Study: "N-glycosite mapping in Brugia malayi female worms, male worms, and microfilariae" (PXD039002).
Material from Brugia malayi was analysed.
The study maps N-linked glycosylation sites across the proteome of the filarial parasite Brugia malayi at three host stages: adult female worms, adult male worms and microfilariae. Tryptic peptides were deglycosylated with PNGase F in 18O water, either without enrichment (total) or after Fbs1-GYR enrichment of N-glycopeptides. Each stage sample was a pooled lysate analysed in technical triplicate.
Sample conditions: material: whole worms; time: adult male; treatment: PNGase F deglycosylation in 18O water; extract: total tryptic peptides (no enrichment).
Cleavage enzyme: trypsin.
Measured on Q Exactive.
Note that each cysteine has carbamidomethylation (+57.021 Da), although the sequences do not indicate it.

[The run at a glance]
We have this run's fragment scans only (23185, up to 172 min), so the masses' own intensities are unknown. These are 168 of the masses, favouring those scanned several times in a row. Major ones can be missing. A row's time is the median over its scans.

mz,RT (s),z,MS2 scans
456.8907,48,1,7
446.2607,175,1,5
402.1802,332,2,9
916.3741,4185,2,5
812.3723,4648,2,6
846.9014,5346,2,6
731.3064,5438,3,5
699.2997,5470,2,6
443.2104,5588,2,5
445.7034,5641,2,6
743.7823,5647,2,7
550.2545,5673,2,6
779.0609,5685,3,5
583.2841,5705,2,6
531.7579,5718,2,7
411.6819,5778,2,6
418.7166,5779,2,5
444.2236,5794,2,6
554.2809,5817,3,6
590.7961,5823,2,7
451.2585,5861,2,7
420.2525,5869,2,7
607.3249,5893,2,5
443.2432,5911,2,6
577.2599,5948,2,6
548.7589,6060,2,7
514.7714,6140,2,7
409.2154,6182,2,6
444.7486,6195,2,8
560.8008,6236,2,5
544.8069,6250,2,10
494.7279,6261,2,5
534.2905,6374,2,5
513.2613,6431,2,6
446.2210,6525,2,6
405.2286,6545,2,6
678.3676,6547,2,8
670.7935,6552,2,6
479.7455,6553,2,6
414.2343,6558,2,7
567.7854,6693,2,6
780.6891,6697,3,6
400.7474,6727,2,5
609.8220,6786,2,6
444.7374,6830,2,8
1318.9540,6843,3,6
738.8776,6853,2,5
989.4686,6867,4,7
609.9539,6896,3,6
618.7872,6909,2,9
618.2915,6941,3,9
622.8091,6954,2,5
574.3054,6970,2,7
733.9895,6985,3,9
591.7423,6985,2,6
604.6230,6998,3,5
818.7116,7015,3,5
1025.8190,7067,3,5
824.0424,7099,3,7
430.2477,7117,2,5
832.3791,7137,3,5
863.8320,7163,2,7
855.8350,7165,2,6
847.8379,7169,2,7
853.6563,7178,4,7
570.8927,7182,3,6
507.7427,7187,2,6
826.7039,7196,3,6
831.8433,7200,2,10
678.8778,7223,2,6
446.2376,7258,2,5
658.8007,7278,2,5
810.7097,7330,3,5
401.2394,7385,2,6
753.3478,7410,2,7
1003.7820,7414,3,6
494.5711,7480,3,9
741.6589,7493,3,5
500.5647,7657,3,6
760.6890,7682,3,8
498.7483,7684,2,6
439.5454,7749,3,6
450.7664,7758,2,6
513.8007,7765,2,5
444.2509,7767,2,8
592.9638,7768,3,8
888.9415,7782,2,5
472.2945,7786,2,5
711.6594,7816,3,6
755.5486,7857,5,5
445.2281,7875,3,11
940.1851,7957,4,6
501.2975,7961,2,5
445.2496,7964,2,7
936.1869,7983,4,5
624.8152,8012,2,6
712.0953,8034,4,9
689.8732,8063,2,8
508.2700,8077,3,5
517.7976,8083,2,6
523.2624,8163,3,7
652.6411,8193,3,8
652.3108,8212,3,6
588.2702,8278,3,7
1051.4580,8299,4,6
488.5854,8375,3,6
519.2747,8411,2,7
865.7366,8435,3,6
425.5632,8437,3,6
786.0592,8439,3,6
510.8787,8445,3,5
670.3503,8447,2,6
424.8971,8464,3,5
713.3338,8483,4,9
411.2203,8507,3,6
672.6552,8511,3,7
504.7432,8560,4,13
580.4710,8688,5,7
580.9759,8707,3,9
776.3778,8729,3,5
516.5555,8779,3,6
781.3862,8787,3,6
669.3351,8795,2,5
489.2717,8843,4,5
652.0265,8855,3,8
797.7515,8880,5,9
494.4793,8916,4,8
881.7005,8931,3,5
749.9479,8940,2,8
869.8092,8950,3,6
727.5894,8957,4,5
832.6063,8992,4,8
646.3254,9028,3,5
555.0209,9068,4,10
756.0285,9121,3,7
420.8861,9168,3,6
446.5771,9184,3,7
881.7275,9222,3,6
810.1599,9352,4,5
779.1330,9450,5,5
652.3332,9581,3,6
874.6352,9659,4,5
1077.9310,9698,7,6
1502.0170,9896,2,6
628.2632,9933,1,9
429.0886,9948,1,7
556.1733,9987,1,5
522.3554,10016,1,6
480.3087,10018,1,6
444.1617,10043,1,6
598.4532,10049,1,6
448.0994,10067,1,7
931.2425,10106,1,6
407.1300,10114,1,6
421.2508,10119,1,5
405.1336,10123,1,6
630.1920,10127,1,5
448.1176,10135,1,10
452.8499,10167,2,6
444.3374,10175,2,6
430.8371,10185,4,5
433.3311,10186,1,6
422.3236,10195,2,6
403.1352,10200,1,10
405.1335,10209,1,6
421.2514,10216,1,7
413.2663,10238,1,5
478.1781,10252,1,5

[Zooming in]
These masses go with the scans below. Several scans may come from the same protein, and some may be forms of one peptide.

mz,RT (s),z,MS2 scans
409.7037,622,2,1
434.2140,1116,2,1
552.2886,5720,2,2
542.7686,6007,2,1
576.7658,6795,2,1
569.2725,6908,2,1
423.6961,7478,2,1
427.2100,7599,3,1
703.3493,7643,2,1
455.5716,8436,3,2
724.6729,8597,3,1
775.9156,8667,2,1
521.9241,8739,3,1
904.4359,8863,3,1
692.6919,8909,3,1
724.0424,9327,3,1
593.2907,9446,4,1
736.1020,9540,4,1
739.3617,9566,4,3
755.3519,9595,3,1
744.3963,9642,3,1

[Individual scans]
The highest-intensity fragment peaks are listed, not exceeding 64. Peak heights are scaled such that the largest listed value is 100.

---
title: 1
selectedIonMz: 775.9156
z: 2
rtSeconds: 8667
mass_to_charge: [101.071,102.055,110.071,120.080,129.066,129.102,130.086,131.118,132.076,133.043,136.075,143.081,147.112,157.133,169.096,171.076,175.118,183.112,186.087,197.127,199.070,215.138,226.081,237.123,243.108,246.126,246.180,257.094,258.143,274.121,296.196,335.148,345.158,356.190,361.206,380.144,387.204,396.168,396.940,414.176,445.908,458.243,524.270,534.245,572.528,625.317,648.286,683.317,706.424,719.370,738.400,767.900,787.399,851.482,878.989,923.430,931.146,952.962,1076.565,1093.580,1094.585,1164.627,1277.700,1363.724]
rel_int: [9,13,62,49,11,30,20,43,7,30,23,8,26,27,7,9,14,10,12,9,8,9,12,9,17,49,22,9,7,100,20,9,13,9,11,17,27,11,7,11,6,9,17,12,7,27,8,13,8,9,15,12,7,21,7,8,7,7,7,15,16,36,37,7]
Top candidate: ICLANQLLTYDVK - 99%
Matched peaks: immonium Q (101.071); y(1)-18 (129.102); y(1)-17 (130.086); immonium C(cam) (133.043); immonium Y (136.075); y(1) (147.112); internal AN (186.087); internal LT-18 (197.127); internal LT (215.138); internal NQ (243.108); a(2) (246.126); y(2) (246.180); b(2) (274.121); internal CLA (345.158); internal NQL (356.190); y(3) (361.206); internal TYD (380.144); b(3) (387.204); b(4) (458.243); y(4) (524.270); y(5) (625.317); b(6)-17 (683.317); y(12)^2 (719.370); y(6) (738.400); y(7) (851.482); y(9)-17 (1076.565); y(9) (1093.580); y(9) iso1 (1094.585); y(10) (1164.627); y(11) (1277.700)

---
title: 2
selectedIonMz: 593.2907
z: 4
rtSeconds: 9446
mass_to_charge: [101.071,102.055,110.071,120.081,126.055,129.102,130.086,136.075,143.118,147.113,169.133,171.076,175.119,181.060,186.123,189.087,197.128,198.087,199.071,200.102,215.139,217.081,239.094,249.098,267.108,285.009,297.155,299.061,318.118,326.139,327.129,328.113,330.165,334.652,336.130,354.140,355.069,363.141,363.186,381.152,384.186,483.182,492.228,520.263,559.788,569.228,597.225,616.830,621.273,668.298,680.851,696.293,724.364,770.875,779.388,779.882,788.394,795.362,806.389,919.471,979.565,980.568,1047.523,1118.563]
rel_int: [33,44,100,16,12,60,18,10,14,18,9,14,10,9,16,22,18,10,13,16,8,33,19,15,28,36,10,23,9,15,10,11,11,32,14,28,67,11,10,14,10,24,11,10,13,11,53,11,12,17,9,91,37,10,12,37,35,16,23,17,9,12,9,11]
Top candidate: SEHENVVQSELAQLGKEESEK - 99%
Matched peaks: immonium Q (101.071); immonium E (102.055); immonium H (110.071); y(1)-18 (129.102); y(1)-17 (130.086); y(1) (147.113); internal GK (186.123); a(2) (189.087); b(2)-18 (199.071); internal AQ (200.102); b(2) (217.081); internal EH-18 (249.098); internal EH (267.108); internal SEL (330.165); b(3)-18 (336.130); b(3) (354.140); internal HEN-18 (363.141); y(3) (363.186); internal HEN (381.152); b(4) (483.182); y(4) (492.228); y(10)^2 (559.788); a(5) (569.228); b(5) (597.225); y(5) (621.273); a(6) (668.298); y(12)^2 (680.851); b(6) (696.293); y(13)^2 (724.364); y(14)-18^2 (779.388); y(14)-17^2 (779.882); y(14)^2 (788.394); b(7) (795.362); y(7) (806.389); y(8) (919.471); y(9) (1047.523); y(10) (1118.563)

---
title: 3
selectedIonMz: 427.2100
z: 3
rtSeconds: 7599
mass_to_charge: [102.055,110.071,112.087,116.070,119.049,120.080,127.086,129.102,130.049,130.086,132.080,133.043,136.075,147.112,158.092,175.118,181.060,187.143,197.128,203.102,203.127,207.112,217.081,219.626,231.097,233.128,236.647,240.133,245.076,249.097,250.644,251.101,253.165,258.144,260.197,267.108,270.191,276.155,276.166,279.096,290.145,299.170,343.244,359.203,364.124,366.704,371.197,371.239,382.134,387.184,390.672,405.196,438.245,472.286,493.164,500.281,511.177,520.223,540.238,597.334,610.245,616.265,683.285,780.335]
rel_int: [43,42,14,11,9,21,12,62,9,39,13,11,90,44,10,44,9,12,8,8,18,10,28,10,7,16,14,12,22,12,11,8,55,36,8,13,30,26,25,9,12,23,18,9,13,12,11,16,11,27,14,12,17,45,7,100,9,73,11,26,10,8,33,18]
Top candidate: LRTEPYDEEK - 99%
Matched peaks: immonium E (102.055); immonium R-17 (112.087); b(2)-17^2 (127.086); y(1)-18 (129.102); y(1)-17 (130.086); immonium Y (136.075); y(1) (147.112); y(3)^2 (203.102); internal DE-28 (217.081); internal TE (231.097); internal DE (245.076); b(4)^2 (250.644); internal YD-28 (251.101); b(2)-17 (253.165); y(2)-18 (258.144); b(2) (270.191); y(2) (276.155); internal YD (279.096); b(5)^2 (299.170); a(3) (343.244); b(3) (371.239); y(3)-18 (387.184); y(6)^2 (390.672); y(3) (405.196); a(4) (472.286); b(4) (500.281); y(4) (520.223); b(5) (597.334); y(5) (683.285); y(6) (780.335)

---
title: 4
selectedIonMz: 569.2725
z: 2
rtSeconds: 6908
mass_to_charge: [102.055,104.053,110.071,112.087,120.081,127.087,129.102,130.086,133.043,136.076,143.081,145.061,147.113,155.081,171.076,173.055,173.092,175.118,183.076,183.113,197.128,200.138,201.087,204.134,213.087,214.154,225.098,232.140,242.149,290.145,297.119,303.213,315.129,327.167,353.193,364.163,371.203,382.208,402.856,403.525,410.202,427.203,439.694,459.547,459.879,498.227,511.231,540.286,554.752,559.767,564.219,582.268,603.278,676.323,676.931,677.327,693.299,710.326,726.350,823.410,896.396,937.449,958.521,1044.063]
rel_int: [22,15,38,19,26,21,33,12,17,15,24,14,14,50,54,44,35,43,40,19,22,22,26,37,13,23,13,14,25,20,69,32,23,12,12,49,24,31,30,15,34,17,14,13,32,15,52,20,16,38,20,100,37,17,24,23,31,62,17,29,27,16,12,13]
Top candidate: EANLQAFCGK - 99%
Matched peaks: a(1) (102.055); immonium F (120.081); y(1)-18 (129.102); y(1)-17 (130.086); immonium C(cam) (133.043); y(1) (147.113); a(2) (173.092); b(2)-18 (183.076); b(2) (201.087); y(2) (204.134); b(3)-18 (297.119); b(3) (315.129); y(3) (364.163); b(4)-18 (410.202); y(4) (511.231); y(5) (582.268); y(6)-17 (693.299); y(6) (710.326); y(7) (823.410); y(8) (937.449)

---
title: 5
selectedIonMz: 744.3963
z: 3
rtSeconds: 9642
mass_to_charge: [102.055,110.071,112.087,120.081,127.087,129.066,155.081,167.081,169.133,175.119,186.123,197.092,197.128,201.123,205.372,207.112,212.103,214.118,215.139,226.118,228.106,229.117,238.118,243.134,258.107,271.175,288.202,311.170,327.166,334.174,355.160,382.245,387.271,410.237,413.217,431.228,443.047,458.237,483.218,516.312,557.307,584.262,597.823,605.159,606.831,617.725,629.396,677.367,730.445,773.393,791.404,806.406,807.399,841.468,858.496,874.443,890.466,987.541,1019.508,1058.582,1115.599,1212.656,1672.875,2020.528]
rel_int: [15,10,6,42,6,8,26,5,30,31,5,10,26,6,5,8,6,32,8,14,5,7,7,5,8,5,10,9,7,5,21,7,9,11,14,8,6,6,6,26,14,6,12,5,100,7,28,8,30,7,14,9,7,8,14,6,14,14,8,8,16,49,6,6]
Top candidate: VNPVFSFVEPGAEQTIEVIR - 99%
Matched peaks: immonium E (102.055); immonium R-17 (112.087); immonium F (120.081); internal PG-28 (127.087); internal GA (129.066); internal PG (155.081); internal PV-28 (169.133); y(1) (175.119); a(2) (186.123); b(2)-17 (197.092); internal PV (197.128); internal VE-28 (201.123); internal NP (212.103); b(2) (214.118); internal TI (215.139); internal PGA (226.118); internal VE (229.117); internal IE (243.134); internal EQ (258.107); y(2)-17 (271.175); y(2) (288.202); b(3) (311.170); internal VFS (334.174); internal EPGA (355.160); a(4) (382.245); y(3) (387.271); b(4) (410.237); internal PVFS (431.228); internal NPVF (458.237); internal PGAEQ (483.218); y(4) (516.312); b(5) (557.307); internal PGAEQT (584.262); y(11)-18^2 (597.823); y(11)^2 (606.831); y(5) (629.396); internal PVFSFV (677.367); y(6) (730.445); b(7)-18 (773.393); b(7) (791.404); y(7)-17 (841.468); y(7) (858.496); b(8) (890.466); y(8) (987.541); b(9) (1019.508); y(9) (1058.582); y(10) (1115.599); y(11) (1212.656)

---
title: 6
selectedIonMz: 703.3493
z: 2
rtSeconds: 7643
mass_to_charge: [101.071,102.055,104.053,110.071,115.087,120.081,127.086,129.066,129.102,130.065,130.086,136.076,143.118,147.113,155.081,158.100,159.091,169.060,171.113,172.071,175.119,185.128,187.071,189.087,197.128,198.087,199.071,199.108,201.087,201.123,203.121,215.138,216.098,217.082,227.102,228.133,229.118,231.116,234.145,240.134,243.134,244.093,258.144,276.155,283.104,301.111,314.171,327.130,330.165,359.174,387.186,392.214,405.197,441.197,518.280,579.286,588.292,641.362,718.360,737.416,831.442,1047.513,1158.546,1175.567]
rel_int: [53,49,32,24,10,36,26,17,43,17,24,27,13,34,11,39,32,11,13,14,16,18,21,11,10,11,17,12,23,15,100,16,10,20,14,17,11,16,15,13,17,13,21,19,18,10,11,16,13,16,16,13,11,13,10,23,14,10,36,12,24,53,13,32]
Top candidate: MVQSELAELEEK - 99%
Matched peaks: immonium Q (101.071); immonium E (102.055); immonium M (104.053); y(1)-18 (129.102); y(1)-17 (130.086); y(1) (147.113); a(2) (203.121); b(2) (231.116); y(2)-18 (258.144); y(2) (276.155); internal ELA (314.171); internal SEL (330.165); b(3) (359.174); y(3)-18 (387.186); y(3) (405.197); y(4) (518.280); y(10)-18^2 (579.286); y(10)^2 (588.292); y(6) (718.360); y(7) (831.442); y(9) (1047.513); y(10)-17 (1158.546); y(10) (1175.567)

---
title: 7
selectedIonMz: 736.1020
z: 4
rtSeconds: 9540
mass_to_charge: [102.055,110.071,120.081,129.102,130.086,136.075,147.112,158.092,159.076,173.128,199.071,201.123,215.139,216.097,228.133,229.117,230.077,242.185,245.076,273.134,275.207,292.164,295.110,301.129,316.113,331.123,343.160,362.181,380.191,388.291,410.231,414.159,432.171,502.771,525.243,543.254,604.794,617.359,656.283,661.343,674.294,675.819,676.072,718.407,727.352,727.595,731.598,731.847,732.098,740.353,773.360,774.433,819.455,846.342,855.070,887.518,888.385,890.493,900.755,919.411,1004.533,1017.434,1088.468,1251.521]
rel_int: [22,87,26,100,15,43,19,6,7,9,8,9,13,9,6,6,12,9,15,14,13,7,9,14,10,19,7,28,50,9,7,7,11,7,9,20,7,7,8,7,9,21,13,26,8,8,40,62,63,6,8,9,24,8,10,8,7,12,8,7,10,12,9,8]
Top candidate: ELHYMVDEAYKVENDTNATTNDLKK - 99%
Matched peaks: a(1) (102.055); immonium H (110.071); y(1)-18 (129.102); y(1)-17 (130.086); immonium Y (136.075); y(1) (147.112); internal VE-28 (201.123); a(2) (215.139); internal TN (216.097); internal VE (229.117); internal ND (230.077); internal LK (242.185); internal DE (245.076); internal HY-28 (273.134); y(2) (275.207); internal YK (292.164); internal YM (295.110); internal HY (301.129); internal DEA (316.113); internal NDT (331.123); internal VEN (343.160); b(3)-18 (362.181); b(3) (380.191); y(3) (388.291); y(7)^2 (410.231); internal HYM (432.171); y(9)^2 (502.771); b(4)-18 (525.243); b(4) (543.254); y(5) (617.359); b(5)-18 (656.283); b(5) (674.294); y(6) (718.407); prec-18^4 (731.598); prec-17^4 (731.847); prec-17^4 iso1 (732.098); b(6) (773.360); y(7) (819.455); b(7) (888.385); y(8) (890.493); y(9) (1004.533); b(8) (1017.434); b(9) (1088.468); b(10) (1251.521)

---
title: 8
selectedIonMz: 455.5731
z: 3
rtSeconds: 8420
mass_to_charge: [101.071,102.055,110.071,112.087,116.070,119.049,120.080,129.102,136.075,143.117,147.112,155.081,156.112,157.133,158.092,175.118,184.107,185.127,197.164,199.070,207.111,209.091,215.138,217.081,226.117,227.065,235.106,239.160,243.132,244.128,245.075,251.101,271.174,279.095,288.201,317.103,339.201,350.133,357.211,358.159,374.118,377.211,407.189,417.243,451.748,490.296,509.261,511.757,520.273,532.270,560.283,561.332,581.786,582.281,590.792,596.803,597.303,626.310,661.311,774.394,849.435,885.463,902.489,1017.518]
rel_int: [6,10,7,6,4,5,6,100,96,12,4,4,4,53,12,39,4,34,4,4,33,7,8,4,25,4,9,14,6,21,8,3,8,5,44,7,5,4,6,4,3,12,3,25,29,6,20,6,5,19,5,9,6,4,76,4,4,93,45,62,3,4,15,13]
Top candidate: IAYDKLEDEIR - 99%
Matched peaks: immonium E (102.055); immonium R-17 (112.087); immonium Y (136.075); a(2) (157.133); y(1)-17 (158.092); y(1) (175.118); b(2) (185.127); internal AY-28 (207.111); internal LE-28 (215.138); internal ED-28 (217.081); internal ED-18 (227.065); internal AY (235.106); internal LE (243.132); internal DK (244.128); internal ED (245.075); internal YD-28 (251.101); y(2)-17 (271.174); internal YD (279.095); y(2) (288.201); internal AYD (350.133); internal DKL (357.211); internal LED (358.159); internal EDE (374.118); internal YDK (407.189); y(3) (417.243); y(7)^2 (451.748); y(8)^2 (509.261); internal YDKL (520.273); y(4) (532.270); y(9)-18^2 (581.786); y(9)-17^2 (582.281); y(9)^2 (590.792); y(10)^2 (626.310); y(5) (661.311); y(6) (774.394); y(7)-17 (885.463); y(7) (902.489); y(8) (1017.518)

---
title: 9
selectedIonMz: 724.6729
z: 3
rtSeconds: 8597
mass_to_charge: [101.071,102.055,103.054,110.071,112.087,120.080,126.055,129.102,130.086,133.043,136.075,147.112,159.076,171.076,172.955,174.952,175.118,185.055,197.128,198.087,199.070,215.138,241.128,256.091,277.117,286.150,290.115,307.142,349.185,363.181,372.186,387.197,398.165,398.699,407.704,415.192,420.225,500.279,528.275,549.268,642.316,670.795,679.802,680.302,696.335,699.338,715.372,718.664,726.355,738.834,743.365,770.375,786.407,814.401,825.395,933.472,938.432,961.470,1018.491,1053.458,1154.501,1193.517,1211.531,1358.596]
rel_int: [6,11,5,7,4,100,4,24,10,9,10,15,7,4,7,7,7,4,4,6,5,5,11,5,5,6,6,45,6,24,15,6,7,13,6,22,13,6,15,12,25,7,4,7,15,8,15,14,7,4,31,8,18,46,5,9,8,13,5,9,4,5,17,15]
Top candidate: REELNTAFGTDNQFEICK - 99%
Matched peaks: immonium Q (101.071); immonium E (102.055); immonium R-17 (112.087); immonium F (120.080); y(1)-18 (129.102); y(1)-17 (130.086); immonium C(cam) (133.043); y(1) (147.112); internal GT (159.076); internal FE (277.117); b(2) (286.150); y(2)-17 (290.115); y(2) (307.142); b(6)-18^2 (363.181); b(6)^2 (372.186); a(3) (387.197); b(3)-17 (398.165); b(7)-18^2 (398.699); b(7)^2 (407.704); b(3) (415.192); y(3) (420.225); a(4) (500.279); b(4) (528.275); y(4) (549.268); b(5) (642.316); y(11)-18^2 (670.795); y(11)^2 (679.802); y(11)^2 iso1 (680.302); y(5) (696.335); a(6) (715.372); prec-18^3 (718.664); b(13)^2 (738.834); b(6) (743.365); a(7) (786.407); b(7) (814.401); a(8) (933.472); y(7) (938.432); b(8) (961.470); b(9) (1018.491); y(8) (1053.458); y(9) (1154.501); y(10)-18 (1193.517); y(10) (1211.531); y(11) (1358.596)

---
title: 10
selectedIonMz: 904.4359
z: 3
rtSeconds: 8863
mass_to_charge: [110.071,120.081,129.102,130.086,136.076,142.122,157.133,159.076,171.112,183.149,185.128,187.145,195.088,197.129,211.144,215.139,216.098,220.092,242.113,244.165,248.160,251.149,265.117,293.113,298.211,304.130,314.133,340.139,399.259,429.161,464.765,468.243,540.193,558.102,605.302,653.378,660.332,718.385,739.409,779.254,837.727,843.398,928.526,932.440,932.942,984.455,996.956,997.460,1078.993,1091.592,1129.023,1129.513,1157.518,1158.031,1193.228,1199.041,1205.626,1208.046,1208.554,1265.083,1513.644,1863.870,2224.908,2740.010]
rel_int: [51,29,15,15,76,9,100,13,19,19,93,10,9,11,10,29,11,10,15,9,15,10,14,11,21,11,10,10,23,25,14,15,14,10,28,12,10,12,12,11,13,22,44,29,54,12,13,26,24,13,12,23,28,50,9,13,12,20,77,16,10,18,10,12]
Top candidate: no peptide assigned
Seems to contain ions of: AIITGTYEPTDDETNYPILHGYTK (3+, m/z 904.77): b(2) (185.128); y(2) (248.160); b(3) (298.211); b(4) (399.259); y(4) (468.243); y(5) (605.302); y(6) (718.385); y(8) (928.526); y(9) (1091.592); y(10) (1205.626); y(16) (1863.870)

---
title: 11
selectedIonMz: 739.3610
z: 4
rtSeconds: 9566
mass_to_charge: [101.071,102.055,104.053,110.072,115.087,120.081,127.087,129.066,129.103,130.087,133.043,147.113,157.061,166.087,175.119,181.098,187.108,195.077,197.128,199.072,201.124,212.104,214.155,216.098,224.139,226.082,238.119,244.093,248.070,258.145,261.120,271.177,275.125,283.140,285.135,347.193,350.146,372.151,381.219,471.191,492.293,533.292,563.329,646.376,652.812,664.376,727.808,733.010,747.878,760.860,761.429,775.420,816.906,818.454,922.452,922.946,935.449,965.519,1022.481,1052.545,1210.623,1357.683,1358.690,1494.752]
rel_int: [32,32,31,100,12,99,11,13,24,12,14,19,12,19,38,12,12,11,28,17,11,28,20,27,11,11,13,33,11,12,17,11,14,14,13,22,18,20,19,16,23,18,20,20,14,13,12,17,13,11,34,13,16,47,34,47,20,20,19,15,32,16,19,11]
Top candidate: QLMDLENDAHKLEIPNASCELSVAEK - 90%
Matched peaks: a(1) (101.071); immonium E (102.055); immonium M (104.053); immonium H (110.072); y(1)-18 (129.103); y(1)-17 (130.087); immonium C(cam) (133.043); y(1) (147.113); a(2) (214.155); b(2)-18 (224.139); y(2)-18 (258.145); internal PNA (283.140); y(3) (347.193); b(4)-17 (471.191); y(5) (533.292); y(6) (646.376); y(12)^2 (652.812); b(13)-17^2 (760.860); y(7) (775.420); b(14)-18^2 (816.906); b(16)-18^2 (922.452); b(16)-17^2 (922.946); y(8) (935.449); y(9) (1022.481)

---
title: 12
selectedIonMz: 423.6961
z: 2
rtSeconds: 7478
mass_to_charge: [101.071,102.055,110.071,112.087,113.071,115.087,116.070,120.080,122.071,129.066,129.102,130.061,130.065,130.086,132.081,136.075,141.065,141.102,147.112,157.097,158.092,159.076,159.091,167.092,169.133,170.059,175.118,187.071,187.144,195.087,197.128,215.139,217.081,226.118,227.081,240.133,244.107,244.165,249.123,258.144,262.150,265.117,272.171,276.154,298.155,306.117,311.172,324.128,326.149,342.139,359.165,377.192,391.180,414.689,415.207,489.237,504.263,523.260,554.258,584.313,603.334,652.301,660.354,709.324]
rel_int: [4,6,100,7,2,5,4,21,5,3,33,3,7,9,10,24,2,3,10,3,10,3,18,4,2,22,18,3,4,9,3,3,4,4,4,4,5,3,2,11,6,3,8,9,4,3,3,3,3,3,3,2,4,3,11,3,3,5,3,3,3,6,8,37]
Top candidate: HGEFNSR - 99%
Matched peaks: immonium E (102.055); immonium H (110.071); immonium R-17 (112.087); immonium F (120.080); y(1)-17 (158.092); internal GE-28 (159.076); a(2) (167.092); y(1) (175.118); internal GE (187.071); b(2) (195.087); y(2) (262.150); b(3)-18 (306.117); b(3) (324.128); y(3)-17 (359.165); prec-18^2 (414.689); y(4) (523.260); y(5) (652.301); y(6) (709.324)
Apparently also in the isolation window: WGVIDEK (2+, m/z 423.72): y(1) (147.112); b(2) (244.107); y(2) (276.154); y(3) (391.180); y(4) (504.263); y(5) (603.334); y(6) (660.354)

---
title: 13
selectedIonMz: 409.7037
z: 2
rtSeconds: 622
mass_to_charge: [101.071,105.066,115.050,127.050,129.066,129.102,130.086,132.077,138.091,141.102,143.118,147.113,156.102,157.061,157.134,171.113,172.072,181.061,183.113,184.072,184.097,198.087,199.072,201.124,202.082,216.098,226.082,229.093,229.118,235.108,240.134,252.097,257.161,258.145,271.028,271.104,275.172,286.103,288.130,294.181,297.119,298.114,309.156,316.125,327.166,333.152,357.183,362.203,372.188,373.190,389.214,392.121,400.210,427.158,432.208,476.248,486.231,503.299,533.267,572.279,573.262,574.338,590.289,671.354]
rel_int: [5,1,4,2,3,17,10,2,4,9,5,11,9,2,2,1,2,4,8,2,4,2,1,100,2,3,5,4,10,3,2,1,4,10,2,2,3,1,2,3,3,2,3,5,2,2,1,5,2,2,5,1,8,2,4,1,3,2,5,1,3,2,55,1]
Top candidate: DLGGNSQK - 99%
Matched peaks: immonium Q (101.071); internal GG (115.050); y(1)-18 (129.102); y(1)-17 (130.086); internal LG-28 (143.118); y(1) (147.113); internal LG (171.113); internal GN (172.072); internal NS-18 (184.072); internal SQ-18 (198.087); a(2) (201.124); internal NS (202.082); internal SQ (216.098); internal GGN (229.093); b(2) (229.118); y(2)-18 (257.161); a(3) (258.145); y(2) (275.172); internal GGNS (316.125); y(3) (362.203); y(4) (476.248); y(5) (533.267); y(6)-18 (572.279); y(6)-17 (573.262); y(6) (590.289)

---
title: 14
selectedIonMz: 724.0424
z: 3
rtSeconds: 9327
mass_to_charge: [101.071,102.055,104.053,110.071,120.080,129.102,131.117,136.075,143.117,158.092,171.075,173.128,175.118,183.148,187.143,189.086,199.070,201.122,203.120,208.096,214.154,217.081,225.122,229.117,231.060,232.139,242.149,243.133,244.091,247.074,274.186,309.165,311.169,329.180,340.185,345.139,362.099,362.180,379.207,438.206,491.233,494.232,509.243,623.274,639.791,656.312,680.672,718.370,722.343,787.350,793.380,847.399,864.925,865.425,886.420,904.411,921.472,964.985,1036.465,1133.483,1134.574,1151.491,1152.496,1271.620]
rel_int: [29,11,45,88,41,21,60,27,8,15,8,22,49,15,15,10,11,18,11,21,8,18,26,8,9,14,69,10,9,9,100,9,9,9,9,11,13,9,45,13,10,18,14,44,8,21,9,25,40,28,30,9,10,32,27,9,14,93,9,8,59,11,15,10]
Top candidate: LQSLSEQLHPLETAYADVR - 90%
Matched peaks: immonium Q (101.071); immonium E (102.055); immonium H (110.071); immonium Y (136.075); y(1)-17 (158.092); internal SL-28 (173.128); y(1) (175.118); internal SE-28 (189.086); internal SE-18 (199.070); internal SL (201.122); a(2) (214.154); internal SE (217.081); b(2)-17 (225.122); b(2) (242.149); internal LE (243.133); y(2) (274.186); b(3)-18 (311.169); b(3) (329.180); internal PLE (340.185); internal SEQ (345.139); internal QLH (379.207); prec-17^3 (718.370); y(15)^2 (864.925); y(16)^2 (921.472); y(17)^2 (964.985); y(10) (1134.574); y(11) (1271.620)

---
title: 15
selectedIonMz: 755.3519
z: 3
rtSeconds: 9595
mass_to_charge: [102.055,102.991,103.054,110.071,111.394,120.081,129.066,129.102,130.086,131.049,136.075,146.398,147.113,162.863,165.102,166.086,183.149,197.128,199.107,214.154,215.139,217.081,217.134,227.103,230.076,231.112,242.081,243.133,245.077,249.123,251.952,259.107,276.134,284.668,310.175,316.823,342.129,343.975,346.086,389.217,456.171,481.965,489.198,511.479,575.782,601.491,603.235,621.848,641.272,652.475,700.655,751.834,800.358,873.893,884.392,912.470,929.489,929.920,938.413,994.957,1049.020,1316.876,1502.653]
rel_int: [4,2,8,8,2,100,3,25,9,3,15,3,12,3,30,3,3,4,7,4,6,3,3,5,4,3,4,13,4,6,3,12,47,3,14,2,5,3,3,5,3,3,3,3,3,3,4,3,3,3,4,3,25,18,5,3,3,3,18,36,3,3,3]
Top candidate: FQIEFPEDNFLKDESDYK - 99%
Matched peaks: immonium E (102.055); immonium F (120.081); y(1)-18 (129.102); y(1)-17 (130.086); immonium Y (136.075); y(1) (147.113); internal PE-28 (199.107); internal IE-28 (215.139); internal ES (217.081); internal PE (227.103); internal DN (230.076); internal IE (243.133); internal ED (245.077); b(2)-17 (259.107); b(2) (276.134); y(2) (310.175); internal PED (342.129); b(3) (389.217); internal PEDN (456.171); internal FPED (489.198); internal PEDNF (603.235); y(5) (641.272); y(12)^2 (751.834); y(13)^2 (800.358); y(14)^2 (873.893); y(7) (884.392); y(15)^2 (938.413); y(16)^2 (994.957); y(12) (1502.653)

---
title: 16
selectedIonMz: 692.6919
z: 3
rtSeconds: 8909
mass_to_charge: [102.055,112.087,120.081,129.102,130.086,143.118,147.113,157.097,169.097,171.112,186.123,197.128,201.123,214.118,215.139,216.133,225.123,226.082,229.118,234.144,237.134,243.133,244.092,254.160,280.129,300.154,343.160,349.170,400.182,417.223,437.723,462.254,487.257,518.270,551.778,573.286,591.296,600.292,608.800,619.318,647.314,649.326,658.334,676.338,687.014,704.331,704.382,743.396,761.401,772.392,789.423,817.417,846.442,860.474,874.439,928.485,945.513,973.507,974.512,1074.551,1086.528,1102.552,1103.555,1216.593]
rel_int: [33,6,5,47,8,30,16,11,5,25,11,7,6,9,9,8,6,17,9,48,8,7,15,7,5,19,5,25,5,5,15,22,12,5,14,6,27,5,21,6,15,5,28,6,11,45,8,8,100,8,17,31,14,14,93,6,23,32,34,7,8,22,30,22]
Top candidate: RPYTEGLGVENVGIELDSK - 99%
Matched peaks: immonium E (102.055); immonium R-17 (112.087); y(1)-18 (129.102); y(1)-17 (130.086); internal GL-28 (143.118); y(1) (147.113); internal GV (157.097); internal GL (171.112); internal NV-28 (186.123); internal VE-28 (201.123); internal NV (214.118); internal IE-28 (215.139); y(2)-18 (216.133); internal IE-18 (225.123); internal EN-18 (226.082); internal VE (229.118); y(2) (234.144); b(2)-17 (237.134); internal IE (243.133); internal EN (244.092); b(2) (254.160); internal EGL (300.154); internal VEN (343.160); y(3) (349.170); internal GVEN (400.182); b(3) (417.223); b(8)^2 (437.723); y(4) (462.254); b(9)^2 (487.257); b(4) (518.270); b(10)^2 (551.778); y(5)-18 (573.286); y(5) (591.296); b(11)-17^2 (600.292); b(11)^2 (608.800); a(5) (619.318); b(5) (647.314); b(12)-18^2 (649.326); b(12)^2 (658.334); a(6) (676.338); prec-17^3 (687.014); b(6) (704.331); y(6) (704.382); y(7) (761.401); a(7) (789.423); b(7) (817.417); a(8) (846.442); y(8) (860.474); b(8) (874.439); a(9) (945.513); b(9) (973.507); y(9) (974.512); a(10) (1074.551); y(10)-17 (1086.528); b(10) (1102.552); y(10) (1103.555); b(11) (1216.593)

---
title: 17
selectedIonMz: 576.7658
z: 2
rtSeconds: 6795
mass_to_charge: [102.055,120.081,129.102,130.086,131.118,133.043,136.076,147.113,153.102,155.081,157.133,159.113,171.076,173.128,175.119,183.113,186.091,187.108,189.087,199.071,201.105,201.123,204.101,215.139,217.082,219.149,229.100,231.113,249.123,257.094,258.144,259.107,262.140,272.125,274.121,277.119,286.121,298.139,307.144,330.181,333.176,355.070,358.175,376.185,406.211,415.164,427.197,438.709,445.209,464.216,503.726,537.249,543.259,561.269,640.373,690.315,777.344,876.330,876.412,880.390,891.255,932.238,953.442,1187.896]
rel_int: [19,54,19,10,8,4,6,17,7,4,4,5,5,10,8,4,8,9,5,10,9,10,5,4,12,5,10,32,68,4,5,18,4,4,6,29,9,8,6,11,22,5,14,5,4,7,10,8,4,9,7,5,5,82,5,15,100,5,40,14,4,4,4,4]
Top candidate: EFVSEPMGEK - 99%
Matched peaks: a(1) (102.055); immonium F (120.081); y(1)-18 (129.102); y(1)-17 (130.086); y(1) (147.113); internal VS-28 (159.113); internal VS (187.108); internal SE-28 (189.087); internal SE-18 (199.071); internal PM-28 (201.105); internal SE (217.082); internal PM (229.100); a(2) (249.123); y(2)-18 (258.144); b(2)-18 (259.107); b(2) (277.119); internal PMG (286.121); y(3) (333.176); b(3)-18 (358.175); b(3) (376.185); internal EPMG (415.164); y(8)^2 (438.709); b(4)-18 (445.209); y(4) (464.216); y(9)-17^2 (503.726); y(5)-18 (543.259); y(5) (561.269); y(6) (690.315); y(7) (777.344); y(8) (876.412)

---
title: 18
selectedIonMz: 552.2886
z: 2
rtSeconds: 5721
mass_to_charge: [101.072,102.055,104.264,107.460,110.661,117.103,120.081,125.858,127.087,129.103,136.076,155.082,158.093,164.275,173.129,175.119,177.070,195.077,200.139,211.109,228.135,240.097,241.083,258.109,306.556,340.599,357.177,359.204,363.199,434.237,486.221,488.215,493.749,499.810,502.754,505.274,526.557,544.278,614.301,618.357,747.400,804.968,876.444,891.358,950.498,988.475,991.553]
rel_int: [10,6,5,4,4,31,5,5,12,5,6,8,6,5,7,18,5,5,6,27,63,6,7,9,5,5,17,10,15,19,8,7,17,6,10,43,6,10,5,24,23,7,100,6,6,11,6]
Top candidate: VQEEIAASTR - 99%
Matched peaks: immonium Q (101.072); immonium E (102.055); y(1)-17 (158.093); y(1) (175.119); a(2) (200.139); b(2)-17 (211.109); b(2) (228.135); internal QE-18 (240.097); internal QE (258.109); b(3) (357.177); y(3) (363.199); y(4) (434.237); b(4) (486.221); y(9)-18^2 (493.749); y(9)^2 (502.754); y(5) (505.274); y(6) (618.357); y(7) (747.400); y(8) (876.444)

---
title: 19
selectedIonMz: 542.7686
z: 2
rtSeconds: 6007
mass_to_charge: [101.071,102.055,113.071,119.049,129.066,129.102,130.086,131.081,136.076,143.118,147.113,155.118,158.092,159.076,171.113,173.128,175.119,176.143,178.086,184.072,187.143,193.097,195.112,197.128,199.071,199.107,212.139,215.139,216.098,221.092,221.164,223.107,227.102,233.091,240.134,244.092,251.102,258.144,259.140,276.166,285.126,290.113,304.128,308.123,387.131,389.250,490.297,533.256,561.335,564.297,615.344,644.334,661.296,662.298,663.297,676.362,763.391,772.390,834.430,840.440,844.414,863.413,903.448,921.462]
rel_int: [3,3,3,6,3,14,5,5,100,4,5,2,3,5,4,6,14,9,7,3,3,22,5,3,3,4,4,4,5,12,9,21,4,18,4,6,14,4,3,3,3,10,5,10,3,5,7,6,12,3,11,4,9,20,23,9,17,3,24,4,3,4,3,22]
Top candidate: YSASDATLTR - 99%
Matched peaks: internal SA-28 (131.081); immonium Y (136.076); y(1)-17 (158.092); internal SA (159.076); y(1) (175.119); internal TL-28 (187.143); internal TL-18 (197.128); internal TL (215.139); a(2) (223.107); b(2)-18 (233.091); b(2) (251.102); y(2)-17 (259.140); y(2) (276.166); b(3)-18 (304.128); y(3) (389.250); y(4) (490.297); y(5) (561.335); y(6) (676.362); y(7) (763.391); y(8) (834.430); y(9)-18 (903.448); y(9) (921.462)

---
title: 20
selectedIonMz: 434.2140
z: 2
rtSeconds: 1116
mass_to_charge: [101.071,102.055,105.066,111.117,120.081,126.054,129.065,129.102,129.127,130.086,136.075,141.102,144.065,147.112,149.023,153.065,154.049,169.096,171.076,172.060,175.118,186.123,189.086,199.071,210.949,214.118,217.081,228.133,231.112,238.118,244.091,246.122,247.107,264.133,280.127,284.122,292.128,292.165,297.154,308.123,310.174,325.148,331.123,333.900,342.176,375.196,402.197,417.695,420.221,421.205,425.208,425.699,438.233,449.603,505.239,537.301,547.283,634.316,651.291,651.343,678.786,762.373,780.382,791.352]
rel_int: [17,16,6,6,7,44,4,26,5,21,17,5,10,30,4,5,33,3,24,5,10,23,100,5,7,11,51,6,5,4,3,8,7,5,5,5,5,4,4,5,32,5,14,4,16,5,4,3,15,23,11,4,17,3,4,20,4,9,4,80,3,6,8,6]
Top candidate: SENVQYK - 99%
Matched peaks: immonium Q (101.071); immonium E (102.055); y(1)-18 (129.102); y(1)-17 (130.086); immonium Y (136.075); y(1) (147.112); internal NV-28 (186.123); a(2) (189.086); b(2)-18 (199.071); internal NV (214.118); b(2) (217.081); internal VQ (228.133); internal EN (244.091); internal QY-28 (264.133); internal QY (292.128); y(2)-18 (292.165); y(2) (310.174); b(3) (331.123); internal NVQ (342.176); y(3)-18 (420.221); y(3)-17 (421.205); prec-18^2 (425.208); prec-17^2 (425.699); y(3) (438.233); internal NVQY (505.239); y(4) (537.301); y(5)-17 (634.316); y(5) (651.343); y(6)-18 (762.373); y(6) (780.382)

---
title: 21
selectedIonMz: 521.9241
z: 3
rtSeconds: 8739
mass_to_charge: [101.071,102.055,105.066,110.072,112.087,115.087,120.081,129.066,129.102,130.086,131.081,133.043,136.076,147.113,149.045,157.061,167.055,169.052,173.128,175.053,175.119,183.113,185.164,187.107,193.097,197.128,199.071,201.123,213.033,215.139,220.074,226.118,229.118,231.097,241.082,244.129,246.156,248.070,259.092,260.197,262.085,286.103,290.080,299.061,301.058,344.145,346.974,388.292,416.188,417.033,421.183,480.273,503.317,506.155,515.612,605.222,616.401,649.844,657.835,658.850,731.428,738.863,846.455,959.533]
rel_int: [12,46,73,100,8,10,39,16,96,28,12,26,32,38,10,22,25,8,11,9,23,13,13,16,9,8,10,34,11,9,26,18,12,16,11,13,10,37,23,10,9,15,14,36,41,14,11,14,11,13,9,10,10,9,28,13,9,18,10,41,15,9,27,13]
Top candidate: SCEEVIDDLDKLK - 99%
Matched peaks: immonium E (102.055); y(1)-18 (129.102); y(1)-17 (130.086); immonium C(cam) (133.043); y(1) (147.113); a(2) (220.074); b(2) (248.070); y(2) (260.197); internal IDD (344.145); y(3) (388.292); y(8)^2 (480.273); y(4) (503.317); b(4) (506.155); b(5) (605.222); y(5) (616.401); y(11)-18^2 (649.844); y(11)^2 (658.850); y(6) (731.428); y(12)^2 (738.863); y(7) (846.455); y(8) (959.533)

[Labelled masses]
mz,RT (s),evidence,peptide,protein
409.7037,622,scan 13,DLGGNSQK,fumarate reductase (NADH) (A0A4E9EZ85)
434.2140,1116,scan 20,SENVQYK,bma-dld-1
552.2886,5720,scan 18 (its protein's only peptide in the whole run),VQEEIAASTR,bma-tin-13 (rests on one peptide)
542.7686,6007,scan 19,YSASDATLTR,fumarate reductase (NADH) (A0A4E9EZ85)
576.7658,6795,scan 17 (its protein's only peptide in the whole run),EFVSEPMGEK,Bma-baf-1 (rests on one peptide)
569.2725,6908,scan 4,EANLQAFCGK,bma-dld-1
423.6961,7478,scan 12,HGEFNSR,bma-dld-1
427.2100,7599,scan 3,LRTEPYDEEK,"Nuclear anchorage defective protein ANC-1, putative (A0A4E9FIL2)"
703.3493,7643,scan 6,MVQSELAELEEK,"Nuclear anchorage defective protein ANC-1, putative (A0A4E9FIL2)"
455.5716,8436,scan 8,IAYDKLEDEIR,"Nuclear anchorage defective protein ANC-1, putative (A0A4E9FIL2)"
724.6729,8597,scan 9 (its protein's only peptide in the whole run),REELNTAFGTDNQFEICK,bma-sbds-1 (rests on one peptide)
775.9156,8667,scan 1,ICLANQLLTYDVK,"Nuclear anchorage defective protein ANC-1, putative (A0A4E9FIL2)"
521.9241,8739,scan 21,SCEEVIDDLDKLK,"Nuclear anchorage defective protein ANC-1, putative (A0A4E9FIL2)"
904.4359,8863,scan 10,unknown,-
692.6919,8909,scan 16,RPYTEGLGVENVGIELDSK,bma-dld-1
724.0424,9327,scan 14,LQSLSEQLHPLETAYADVR,"Nuclear anchorage defective protein ANC-1, putative (A0A4E9FIL2)"
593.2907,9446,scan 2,SEHENVVQSELAQLGKEESEK,"Nuclear anchorage defective protein ANC-1, putative (A0A4E9FIL2)"
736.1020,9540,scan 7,ELHYMVDEAYKVENDTNATTNDLKK,"Nuclear anchorage defective protein ANC-1, putative (A0A4E9FIL2)"
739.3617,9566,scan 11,QLMDLENDAHKLEIPNASCELSVAEK,"Nuclear anchorage defective protein ANC-1, putative (A0A4E9FIL2)"
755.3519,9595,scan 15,FQIEFPEDNFLKDESDYK,Bma-dnj-19
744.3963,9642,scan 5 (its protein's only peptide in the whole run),VNPVFSFVEPGAEQTIEVIR,Protein-lysine N-methyltransferase BM_Bm3685 (A0A1I9GDF6) (rests on one peptide)

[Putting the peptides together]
- Scans 1, 2, 3, 6, 7, 8, 11, 14 and 21: 9 peptides of Nuclear anchorage defective protein ANC-1, putative (Bm11366, A0A4E9FIL2). These scans cover residues 1838-1858, 1937-1961, 2028-2038, 2240-2264, 2337-2362, 3015-3027, 3043-3061 and 3199-3208 of its 9829 residues.
- Scans 4, 12, 16 and 20: 4 peptides of Dihydrolipoyl dehydrogenase (bma-dld-1, A0A0H5SDW3). These scans cover residues 111-117, 322-340, 417-423 and 502-511 of its 515 residues.
- Scans 13 and 19: 2 peptides of fumarate reductase (NADH) (Bm4209, A0A4E9EZ85). These scans cover residues 72-79 and 531-540 of its 543 residues.